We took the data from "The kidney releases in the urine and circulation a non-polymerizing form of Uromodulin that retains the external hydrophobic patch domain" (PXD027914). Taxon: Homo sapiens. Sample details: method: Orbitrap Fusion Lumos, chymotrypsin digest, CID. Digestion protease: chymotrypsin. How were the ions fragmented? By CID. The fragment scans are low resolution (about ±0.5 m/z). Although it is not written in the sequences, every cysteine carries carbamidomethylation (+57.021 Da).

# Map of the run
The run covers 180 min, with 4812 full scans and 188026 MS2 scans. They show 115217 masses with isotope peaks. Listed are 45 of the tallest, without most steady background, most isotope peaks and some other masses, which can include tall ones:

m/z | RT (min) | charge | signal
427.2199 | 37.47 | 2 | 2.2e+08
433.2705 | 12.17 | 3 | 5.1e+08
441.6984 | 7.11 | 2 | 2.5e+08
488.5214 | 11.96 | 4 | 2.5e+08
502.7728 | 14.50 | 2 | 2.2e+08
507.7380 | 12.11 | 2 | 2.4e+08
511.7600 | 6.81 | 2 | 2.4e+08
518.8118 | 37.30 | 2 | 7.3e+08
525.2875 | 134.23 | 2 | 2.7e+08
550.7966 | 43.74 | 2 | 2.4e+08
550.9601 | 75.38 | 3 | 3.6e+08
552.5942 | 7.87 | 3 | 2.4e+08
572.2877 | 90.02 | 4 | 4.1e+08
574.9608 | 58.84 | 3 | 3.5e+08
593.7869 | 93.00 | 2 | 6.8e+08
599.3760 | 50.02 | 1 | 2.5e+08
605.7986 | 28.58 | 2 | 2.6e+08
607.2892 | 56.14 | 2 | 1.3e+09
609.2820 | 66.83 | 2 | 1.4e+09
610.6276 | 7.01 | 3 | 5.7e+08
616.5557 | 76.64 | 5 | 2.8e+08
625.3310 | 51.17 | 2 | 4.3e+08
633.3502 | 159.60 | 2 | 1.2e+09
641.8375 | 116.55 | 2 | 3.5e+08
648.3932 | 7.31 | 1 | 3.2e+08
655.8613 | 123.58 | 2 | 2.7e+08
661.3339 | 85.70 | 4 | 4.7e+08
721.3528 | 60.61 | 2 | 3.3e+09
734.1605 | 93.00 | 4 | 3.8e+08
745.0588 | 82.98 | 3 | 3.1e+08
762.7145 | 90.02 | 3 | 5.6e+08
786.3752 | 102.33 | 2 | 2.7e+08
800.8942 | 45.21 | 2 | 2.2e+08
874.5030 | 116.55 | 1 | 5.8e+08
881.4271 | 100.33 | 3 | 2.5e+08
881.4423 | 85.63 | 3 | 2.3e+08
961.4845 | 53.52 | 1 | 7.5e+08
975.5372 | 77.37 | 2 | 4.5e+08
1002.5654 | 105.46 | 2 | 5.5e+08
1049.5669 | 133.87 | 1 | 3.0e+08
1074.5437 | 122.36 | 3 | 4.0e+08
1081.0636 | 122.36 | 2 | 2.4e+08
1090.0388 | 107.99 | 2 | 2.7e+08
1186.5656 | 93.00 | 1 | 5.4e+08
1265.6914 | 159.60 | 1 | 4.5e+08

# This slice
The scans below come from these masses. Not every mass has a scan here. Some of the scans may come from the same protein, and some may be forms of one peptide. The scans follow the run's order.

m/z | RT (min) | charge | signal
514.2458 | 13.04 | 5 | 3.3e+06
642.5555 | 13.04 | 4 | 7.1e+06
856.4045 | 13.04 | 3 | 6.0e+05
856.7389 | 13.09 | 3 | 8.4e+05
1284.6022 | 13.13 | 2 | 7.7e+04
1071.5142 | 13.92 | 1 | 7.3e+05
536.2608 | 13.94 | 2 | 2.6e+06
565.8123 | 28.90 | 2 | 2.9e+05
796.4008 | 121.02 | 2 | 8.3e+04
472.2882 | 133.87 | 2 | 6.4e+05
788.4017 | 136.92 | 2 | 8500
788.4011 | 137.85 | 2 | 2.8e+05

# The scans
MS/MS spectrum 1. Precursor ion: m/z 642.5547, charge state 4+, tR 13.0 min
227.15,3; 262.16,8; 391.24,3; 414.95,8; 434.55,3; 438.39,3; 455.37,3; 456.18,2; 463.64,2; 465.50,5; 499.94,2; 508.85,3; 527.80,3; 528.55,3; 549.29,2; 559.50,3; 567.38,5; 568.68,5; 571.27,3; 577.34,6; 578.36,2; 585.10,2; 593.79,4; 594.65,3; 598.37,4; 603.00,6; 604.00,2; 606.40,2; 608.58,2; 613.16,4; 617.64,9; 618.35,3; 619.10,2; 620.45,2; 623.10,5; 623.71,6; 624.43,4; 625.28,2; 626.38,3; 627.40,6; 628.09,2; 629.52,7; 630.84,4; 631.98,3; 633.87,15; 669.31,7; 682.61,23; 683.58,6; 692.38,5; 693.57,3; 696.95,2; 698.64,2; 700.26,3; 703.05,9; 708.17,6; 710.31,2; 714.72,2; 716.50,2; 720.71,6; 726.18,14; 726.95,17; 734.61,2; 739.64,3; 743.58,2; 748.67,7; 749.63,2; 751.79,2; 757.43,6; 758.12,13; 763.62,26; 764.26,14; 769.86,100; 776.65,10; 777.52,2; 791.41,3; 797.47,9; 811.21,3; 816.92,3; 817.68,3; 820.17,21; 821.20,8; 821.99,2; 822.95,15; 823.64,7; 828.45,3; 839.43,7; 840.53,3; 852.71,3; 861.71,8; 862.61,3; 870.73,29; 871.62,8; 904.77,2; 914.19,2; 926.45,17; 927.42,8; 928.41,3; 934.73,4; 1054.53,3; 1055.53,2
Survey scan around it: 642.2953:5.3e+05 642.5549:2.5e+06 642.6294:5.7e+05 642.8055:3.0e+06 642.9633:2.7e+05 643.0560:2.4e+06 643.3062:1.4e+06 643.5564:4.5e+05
Rank 1: TCEATHKTSTSPIVKSFNRNEC
Match confidence: 0.99
Fragment matches: {"692.38": "y(5)", "839.43": "y(6)", "926.45": "y(7)", "1054.53": "y(8)", "633.87": "y(10)++", "682.61": "y(11)++", "726.18": "y(12)++", "776.65": "y(13)++", "820.17": "y(14)++", "870.73": "y(15)++", "703.05": "y(18)+++", "769.86": "y(20)+++", "822.95": "y(21)+++", "262.16": "b(2)", "391.24": "b(3)", "700.26": "b(6)", "828.45": "b(7)", "797.47": "b(21)+++", "861.71": "y(15)-H2O++", "693.57": "y(5) isotope", "840.53": "y(6) isotope", "927.42": "y(7) isotope", "1055.53": "y(8) isotope"}

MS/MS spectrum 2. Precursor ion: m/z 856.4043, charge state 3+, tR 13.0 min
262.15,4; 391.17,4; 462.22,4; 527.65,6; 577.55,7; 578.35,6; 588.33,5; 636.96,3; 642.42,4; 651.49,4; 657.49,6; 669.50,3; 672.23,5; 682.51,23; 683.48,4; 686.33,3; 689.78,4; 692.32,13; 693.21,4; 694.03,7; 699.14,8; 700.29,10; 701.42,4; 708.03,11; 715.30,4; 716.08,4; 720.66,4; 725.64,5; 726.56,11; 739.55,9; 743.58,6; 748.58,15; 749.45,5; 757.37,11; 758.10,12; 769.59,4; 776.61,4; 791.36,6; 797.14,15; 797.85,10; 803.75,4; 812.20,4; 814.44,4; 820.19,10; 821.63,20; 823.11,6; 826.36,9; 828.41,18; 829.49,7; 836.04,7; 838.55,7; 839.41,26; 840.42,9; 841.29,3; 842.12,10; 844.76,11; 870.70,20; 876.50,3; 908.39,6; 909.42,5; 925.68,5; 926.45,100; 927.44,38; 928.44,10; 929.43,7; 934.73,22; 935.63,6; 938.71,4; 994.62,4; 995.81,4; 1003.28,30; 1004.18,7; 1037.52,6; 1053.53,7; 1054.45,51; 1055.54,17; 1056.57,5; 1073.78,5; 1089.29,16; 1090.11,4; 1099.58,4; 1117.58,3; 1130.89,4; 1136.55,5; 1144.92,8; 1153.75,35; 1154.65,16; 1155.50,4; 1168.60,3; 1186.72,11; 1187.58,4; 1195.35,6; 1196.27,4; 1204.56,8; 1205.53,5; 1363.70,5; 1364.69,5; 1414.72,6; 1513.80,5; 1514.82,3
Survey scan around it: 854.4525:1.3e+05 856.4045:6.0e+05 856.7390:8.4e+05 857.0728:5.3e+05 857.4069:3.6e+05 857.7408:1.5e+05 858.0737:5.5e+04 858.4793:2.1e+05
The same neutral mass as scan 1, in a different charge state and at about the same time. Shared peaks include scan 1's y(5), y(6), y(7), y(8), y(11)++, y(13)++, y(14)++ and y(15)++.
Rank 1: TCEATHKTSTSPIVKSFNRNEC
Match confidence: 0.99
Fragment matches: {"692.32": "y(5)", "839.41": "y(6)", "926.45": "y(7)", "1054.45": "y(8)", "1363.70": "y(11)", "682.51": "y(11)++", "776.61": "y(13)++", "820.19": "y(14)++", "870.70": "y(15)++", "934.73": "y(16)++", "1003.28": "y(17)++", "1053.53": "y(18)++", "1089.29": "y(19)++", "1153.75": "y(20)++", "262.15": "b(2)", "391.17": "b(3)", "462.22": "b(4)", "700.29": "b(6)", "828.41": "b(7)", "1117.58": "b(10)", "1204.56": "b(11)", "651.49": "b(12)++", "1414.72": "b(13)", "708.03": "b(13)++", "1513.80": "b(14)", "757.37": "b(14)++", "821.63": "b(15)++", "797.14": "b(21)+++", "908.39": "y(7)-H2O", "1037.52": "y(8)-NH3", "1136.55": "y(9)-NH3", "1099.58": "b(10)-H2O", "699.14": "b(13)-H2O++", "748.58": "b(14)-H2O++", "693.21": "y(5) isotope", "701.42": "b(6) isotope", "829.49": "b(7) isotope", "840.42": "y(6) isotope", "927.44": "y(7) isotope", "1055.54": "y(8) isotope", "1205.53": "b(11) isotope", "1364.69": "y(11) isotope", "1514.82": "b(14) isotope"}

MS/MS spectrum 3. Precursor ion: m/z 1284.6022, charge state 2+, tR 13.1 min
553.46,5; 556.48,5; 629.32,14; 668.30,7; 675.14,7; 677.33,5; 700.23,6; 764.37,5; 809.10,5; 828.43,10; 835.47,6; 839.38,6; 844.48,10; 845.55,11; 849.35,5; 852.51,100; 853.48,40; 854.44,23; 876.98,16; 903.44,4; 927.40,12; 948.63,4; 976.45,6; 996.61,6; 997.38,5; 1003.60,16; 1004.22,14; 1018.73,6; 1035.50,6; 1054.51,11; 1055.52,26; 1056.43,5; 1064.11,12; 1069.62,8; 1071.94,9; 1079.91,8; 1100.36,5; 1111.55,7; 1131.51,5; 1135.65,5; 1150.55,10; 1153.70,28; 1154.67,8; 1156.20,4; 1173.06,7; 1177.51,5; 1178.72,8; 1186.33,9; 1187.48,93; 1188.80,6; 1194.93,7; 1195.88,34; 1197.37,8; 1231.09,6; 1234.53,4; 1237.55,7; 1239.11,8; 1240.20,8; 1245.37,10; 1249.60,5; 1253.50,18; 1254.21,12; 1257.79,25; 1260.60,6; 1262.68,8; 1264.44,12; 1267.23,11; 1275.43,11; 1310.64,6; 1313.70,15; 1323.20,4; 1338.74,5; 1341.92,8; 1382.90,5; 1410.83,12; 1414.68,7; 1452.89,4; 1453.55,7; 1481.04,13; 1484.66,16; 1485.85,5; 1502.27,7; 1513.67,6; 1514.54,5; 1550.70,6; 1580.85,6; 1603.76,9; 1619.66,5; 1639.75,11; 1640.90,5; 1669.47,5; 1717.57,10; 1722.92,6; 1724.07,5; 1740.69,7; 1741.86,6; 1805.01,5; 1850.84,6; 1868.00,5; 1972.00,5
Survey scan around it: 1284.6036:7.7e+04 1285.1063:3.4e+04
Compared with scan 2, this peptide measures about 1.00 Da heavier. Shared peaks include scan 2's b(6), b(7), b(13), b(14) and y(17)++.
Rank 1: TCEATHKTSTSPIVKSFNRN(+0.98)EC
Match confidence: 0.50
Lower-ranked matches: TCEATHKTSTSPIVKSFN(+0.98)RNEC [0.35]
The doubt is over which residue is modified.
Fragment matches (top candidate): {"927.40": "y(7)", "1055.52": "y(8)", "1639.75": "y(14)", "1740.69": "y(15)", "1003.60": "y(17)++", "1054.51": "y(18)++", "700.23": "b(6)", "828.43": "b(7)", "1414.68": "b(13)", "1513.67": "b(14)", "1195.88": "b(21)++", "1249.60": "y(10)-H2O", "1722.92": "y(15)-H2O", "1850.84": "y(16)-H2O", "1100.36": "b(10)-NH3", "1187.48": "b(11)-NH3", "1972.00": "b(18)-H2O", "1275.43": "prec-H2O++", "1056.43": "y(8) isotope", "1514.54": "b(14) isotope", "1640.90": "y(14) isotope", "1724.07": "y(15)-H2O isotope", "1741.86": "y(15) isotope"}

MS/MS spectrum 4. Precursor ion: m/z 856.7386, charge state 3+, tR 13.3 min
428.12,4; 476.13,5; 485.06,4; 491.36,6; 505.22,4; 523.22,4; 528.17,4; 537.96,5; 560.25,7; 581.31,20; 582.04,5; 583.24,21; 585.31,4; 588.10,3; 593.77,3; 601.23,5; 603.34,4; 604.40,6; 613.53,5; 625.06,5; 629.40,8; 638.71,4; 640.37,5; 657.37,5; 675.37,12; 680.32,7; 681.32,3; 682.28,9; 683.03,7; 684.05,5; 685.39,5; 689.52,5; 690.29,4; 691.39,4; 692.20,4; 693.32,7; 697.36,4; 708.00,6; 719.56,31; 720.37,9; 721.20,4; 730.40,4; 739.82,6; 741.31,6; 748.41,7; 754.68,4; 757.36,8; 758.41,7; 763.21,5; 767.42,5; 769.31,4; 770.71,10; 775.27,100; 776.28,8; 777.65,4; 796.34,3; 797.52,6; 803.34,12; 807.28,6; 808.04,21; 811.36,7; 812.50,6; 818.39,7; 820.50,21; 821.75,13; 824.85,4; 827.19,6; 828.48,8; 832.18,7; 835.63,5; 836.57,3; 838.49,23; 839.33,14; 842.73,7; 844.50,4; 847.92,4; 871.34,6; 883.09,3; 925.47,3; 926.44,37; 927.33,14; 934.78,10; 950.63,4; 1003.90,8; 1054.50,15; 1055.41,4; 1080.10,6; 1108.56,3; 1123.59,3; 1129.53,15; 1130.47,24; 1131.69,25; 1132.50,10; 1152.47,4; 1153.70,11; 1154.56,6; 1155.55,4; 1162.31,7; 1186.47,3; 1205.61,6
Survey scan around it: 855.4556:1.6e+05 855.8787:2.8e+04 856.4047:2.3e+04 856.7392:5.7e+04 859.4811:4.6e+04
Rank 1: TCEATHKTSTSPIVKSFNRNEC at M+1
Match confidence: 0.80
Fragment matches: {"926.44": "y(7)", "1054.50": "y(8)", "934.78": "y(16)++", "828.48": "b(7)", "757.36": "b(14)++", "1130.47": "b(20)++", "675.37": "y(5)-NH3", "682.28": "b(6)-H2O or y(11)++", "1153.70": "y(9) or y(20)++", "927.33": "y(7) isotope", "1055.41": "y(8) isotope"}

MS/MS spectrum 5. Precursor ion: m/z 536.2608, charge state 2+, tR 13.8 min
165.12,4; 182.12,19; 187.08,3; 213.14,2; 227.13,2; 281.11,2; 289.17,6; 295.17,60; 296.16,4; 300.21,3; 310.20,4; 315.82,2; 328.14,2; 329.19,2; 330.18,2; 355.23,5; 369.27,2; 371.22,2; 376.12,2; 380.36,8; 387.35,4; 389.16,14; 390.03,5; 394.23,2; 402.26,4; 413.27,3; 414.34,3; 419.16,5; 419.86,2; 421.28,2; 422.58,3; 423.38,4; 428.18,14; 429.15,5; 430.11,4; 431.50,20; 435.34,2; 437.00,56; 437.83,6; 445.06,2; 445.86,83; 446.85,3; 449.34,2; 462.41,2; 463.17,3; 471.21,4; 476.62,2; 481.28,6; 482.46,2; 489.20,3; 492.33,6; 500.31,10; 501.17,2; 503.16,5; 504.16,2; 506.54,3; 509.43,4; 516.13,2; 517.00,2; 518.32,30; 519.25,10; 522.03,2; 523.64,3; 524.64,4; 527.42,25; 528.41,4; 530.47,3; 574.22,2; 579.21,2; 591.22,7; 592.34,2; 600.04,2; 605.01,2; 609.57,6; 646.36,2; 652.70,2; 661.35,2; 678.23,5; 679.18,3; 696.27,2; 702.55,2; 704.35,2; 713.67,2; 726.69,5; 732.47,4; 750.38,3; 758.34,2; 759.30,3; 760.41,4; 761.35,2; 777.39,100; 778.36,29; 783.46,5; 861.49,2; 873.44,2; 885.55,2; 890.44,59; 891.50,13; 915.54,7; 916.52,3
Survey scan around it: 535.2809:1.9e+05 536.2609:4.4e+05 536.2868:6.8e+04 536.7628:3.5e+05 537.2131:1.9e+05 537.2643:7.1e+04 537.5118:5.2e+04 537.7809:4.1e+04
Rank 1: CKSSQSVLY
Match confidence: 0.99
From: Immunoglobulin kappa variable 4-1 (IGKV4-1, P06312)
Fragment matches: {"182.12": "y(1)", "295.17": "y(2)", "394.23": "y(3)", "481.28": "y(4)", "783.46": "y(7)", "289.17": "b(2)", "777.39": "b(7)", "389.16": "b(7)++", "890.44": "b(8)", "445.86": "b(8)++", "759.30": "b(7)-H2O", "760.41": "b(7)-NH3", "873.44": "b(8)-NH3", "527.42": "prec-H2O++", "482.46": "y(4) isotope", "761.35": "b(7)-NH3 isotope", "778.36": "b(7) isotope", "891.50": "b(8) isotope"}

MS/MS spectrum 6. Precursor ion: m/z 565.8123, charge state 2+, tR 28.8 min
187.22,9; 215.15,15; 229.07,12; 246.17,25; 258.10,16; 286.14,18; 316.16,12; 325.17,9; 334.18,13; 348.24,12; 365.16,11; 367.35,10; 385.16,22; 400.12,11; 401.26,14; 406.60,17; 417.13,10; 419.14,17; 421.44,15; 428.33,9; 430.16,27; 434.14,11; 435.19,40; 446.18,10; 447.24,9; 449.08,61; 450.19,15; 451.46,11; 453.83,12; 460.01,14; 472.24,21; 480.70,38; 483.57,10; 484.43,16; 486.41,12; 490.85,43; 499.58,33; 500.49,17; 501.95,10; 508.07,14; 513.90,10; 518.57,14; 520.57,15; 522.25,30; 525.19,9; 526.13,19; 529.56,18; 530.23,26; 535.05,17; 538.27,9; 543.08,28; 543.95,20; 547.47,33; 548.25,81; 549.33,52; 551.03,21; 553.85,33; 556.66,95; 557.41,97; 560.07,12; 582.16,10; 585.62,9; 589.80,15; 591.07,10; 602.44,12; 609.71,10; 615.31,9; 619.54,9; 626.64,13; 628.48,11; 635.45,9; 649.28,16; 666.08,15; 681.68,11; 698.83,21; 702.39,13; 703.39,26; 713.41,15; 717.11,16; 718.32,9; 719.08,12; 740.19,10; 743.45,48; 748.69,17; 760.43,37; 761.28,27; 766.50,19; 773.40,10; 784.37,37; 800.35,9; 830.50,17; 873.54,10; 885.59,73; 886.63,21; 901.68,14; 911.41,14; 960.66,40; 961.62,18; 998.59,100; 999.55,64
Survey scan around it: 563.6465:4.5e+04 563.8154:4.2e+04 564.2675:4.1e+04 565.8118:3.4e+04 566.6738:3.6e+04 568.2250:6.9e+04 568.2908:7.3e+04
Rank 1: AVSLGERATIN
Match confidence: 0.99
From: Immunoglobulin kappa variable 4-1 (IGKV4-1, P06312)
Fragment matches: {"246.17": "y(2)", "703.39": "y(6)", "760.43": "y(7)", "873.54": "y(8)", "960.66": "y(9)", "480.70": "y(9)++", "258.10": "b(3)", "428.33": "b(5)", "713.41": "b(7)", "784.37": "b(8)", "885.59": "b(9)", "998.59": "b(10)", "401.26": "y(4)-NH3", "766.50": "b(8)-H2O", "556.66": "prec-H2O++", "886.63": "b(9) isotope", "961.62": "y(9) isotope", "999.55": "b(10) isotope"}

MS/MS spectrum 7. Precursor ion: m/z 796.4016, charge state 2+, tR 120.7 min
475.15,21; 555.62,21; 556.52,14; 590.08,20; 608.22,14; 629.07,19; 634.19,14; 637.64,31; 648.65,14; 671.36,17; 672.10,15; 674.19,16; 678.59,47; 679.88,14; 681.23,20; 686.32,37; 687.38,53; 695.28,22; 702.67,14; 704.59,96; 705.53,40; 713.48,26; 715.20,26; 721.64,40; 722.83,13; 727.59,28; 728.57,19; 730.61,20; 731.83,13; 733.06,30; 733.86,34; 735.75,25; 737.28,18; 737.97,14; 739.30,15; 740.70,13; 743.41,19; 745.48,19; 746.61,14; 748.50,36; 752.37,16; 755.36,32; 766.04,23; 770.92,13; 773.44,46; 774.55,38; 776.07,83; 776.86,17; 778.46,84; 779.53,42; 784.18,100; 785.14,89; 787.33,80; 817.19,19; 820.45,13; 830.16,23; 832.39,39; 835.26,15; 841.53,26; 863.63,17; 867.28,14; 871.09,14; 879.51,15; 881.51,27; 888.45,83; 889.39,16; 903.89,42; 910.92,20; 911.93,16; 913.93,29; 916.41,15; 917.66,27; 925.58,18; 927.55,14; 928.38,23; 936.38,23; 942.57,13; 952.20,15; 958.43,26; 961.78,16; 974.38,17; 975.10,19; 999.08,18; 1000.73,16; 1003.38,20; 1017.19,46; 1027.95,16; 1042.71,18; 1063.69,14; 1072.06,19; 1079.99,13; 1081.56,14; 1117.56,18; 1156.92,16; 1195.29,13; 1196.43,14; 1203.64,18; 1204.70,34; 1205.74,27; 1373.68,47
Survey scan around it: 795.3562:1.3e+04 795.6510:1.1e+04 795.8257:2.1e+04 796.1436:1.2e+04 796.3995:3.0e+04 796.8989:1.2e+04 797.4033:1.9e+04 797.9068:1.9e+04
Rank 1: unassigned

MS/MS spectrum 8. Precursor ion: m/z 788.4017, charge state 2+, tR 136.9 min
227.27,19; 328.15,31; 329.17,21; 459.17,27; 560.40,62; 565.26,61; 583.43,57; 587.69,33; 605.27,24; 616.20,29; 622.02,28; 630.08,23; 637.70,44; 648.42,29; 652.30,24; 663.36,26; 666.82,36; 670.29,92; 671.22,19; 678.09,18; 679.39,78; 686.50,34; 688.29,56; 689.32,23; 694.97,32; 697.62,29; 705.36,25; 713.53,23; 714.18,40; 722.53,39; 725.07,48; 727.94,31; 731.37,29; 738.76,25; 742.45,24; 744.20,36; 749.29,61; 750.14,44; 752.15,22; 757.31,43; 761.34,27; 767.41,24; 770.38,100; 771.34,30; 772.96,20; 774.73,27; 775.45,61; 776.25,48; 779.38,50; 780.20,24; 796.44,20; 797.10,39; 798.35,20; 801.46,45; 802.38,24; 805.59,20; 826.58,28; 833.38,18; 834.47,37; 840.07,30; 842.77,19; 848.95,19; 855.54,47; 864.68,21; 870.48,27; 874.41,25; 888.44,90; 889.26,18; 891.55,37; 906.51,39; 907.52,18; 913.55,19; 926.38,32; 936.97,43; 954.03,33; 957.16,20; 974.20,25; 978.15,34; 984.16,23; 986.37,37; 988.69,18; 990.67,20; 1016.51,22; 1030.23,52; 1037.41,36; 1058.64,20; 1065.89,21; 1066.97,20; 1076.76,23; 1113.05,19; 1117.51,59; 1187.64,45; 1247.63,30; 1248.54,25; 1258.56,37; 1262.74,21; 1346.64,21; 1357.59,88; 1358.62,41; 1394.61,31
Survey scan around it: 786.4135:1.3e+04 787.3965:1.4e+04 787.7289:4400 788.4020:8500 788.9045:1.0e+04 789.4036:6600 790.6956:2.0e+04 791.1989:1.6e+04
Rank 1: DIVMTQSPDSLAVSL
Match confidence: 0.99
From: Immunoglobulin kappa variable 4-1 (IGKV4-1, P06312)
Fragment matches: {"801.46": "y(8)", "888.44": "y(9)", "1016.51": "y(10)", "1117.51": "y(11)", "328.15": "b(3)", "459.17": "b(4)", "560.40": "b(5)", "688.29": "b(6)", "775.45": "b(7)", "1187.64": "b(11)", "1258.56": "b(12)", "1357.59": "b(13)", "870.48": "y(9)-H2O", "670.29": "b(6)-H2O", "779.38": "prec-H2O++", "689.32": "b(6) isotope", "802.38": "y(8) isotope", "889.26": "y(9) isotope", "1358.62": "b(13) isotope"}

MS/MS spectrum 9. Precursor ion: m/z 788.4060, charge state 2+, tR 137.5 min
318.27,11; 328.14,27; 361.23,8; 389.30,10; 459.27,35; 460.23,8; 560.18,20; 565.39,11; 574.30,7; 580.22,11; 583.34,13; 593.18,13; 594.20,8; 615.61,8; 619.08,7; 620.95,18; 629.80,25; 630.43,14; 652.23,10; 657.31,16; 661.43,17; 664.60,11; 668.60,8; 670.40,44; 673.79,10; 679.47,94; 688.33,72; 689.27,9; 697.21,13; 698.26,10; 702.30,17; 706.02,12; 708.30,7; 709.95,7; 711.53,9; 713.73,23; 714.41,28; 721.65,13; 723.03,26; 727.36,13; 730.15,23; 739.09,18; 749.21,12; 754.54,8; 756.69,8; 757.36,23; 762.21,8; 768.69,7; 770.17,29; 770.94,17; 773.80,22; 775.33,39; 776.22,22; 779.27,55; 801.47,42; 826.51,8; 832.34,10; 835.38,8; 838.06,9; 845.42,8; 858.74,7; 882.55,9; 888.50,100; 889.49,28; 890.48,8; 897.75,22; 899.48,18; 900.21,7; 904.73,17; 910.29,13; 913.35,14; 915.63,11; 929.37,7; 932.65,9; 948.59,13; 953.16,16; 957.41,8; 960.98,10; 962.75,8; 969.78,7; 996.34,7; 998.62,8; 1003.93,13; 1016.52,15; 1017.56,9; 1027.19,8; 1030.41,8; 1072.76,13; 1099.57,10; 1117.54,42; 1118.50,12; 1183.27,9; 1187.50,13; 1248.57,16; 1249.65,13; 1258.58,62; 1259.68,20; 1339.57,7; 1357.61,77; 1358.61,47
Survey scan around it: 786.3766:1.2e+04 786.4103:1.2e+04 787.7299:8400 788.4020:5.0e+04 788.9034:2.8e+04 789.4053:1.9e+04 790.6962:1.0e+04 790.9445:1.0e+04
The same precursor as scan 8. Recurring here: scan 8's b(7), b(11), b(12), b(13), y(8), y(9), y(10) and y(11).
Rank 1: DIVMTQSPDSLAVSL
Match confidence: 0.90
From: Immunoglobulin kappa variable 4-1 (IGKV4-1, P06312)
Fragment matches: {"318.27": "y(3)", "389.30": "y(4)", "801.47": "y(8)", "888.50": "y(9)", "1016.52": "y(10)", "1117.54": "y(11)", "1248.57": "y(12)", "328.14": "b(3)", "459.27": "b(4)", "560.18": "b(5)", "688.33": "b(6)", "775.33": "b(7)", "1187.50": "b(11)", "1258.58": "b(12)", "1357.61": "b(13)", "1099.57": "y(11)-H2O", "670.40": "b(6)-H2O", "757.36": "b(7)-H2O", "1339.57": "b(13)-H2O", "779.27": "prec-H2O++", "460.23": "b(4) isotope", "689.27": "b(6) isotope", "776.22": "b(7) isotope", "889.49": "y(9) isotope", "1017.56": "y(10) isotope", "1118.50": "y(11) isotope", "1249.65": "y(12) isotope", "1259.68": "b(12) isotope", "1358.61": "b(13) isotope"}

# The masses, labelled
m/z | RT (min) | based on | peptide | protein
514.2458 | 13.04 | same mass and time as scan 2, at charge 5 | TCEATHKTSTSPIVKSFNRNEC | -
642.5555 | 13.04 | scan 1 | TCEATHKTSTSPIVKSFNRNEC | -
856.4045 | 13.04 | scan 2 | TCEATHKTSTSPIVKSFNRNEC | -
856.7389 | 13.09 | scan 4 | TCEATHKTSTSPIVKSFNRNEC at M+1 (uncertain) | -
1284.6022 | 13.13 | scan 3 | TCEATHKTSTSPIVKSFNRN(+0.98)EC (site uncertain) | -
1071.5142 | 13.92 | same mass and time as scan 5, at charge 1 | CKSSQSVLY | IGKV4-1
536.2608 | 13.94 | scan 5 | CKSSQSVLY | IGKV4-1
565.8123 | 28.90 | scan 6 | AVSLGERATIN | IGKV4-1
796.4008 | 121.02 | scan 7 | unknown | -
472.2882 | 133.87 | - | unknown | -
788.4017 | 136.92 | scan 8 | DIVMTQSPDSLAVSL | IGKV4-1
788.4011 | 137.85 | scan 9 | DIVMTQSPDSLAVSL | IGKV4-1

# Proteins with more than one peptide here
- Scans 5, 6, 8 and 9: 3 peptides of Immunoglobulin kappa variable 4-1 (IGKV4-1, P06312). These scans cover residues 21-51 of its 121 residues.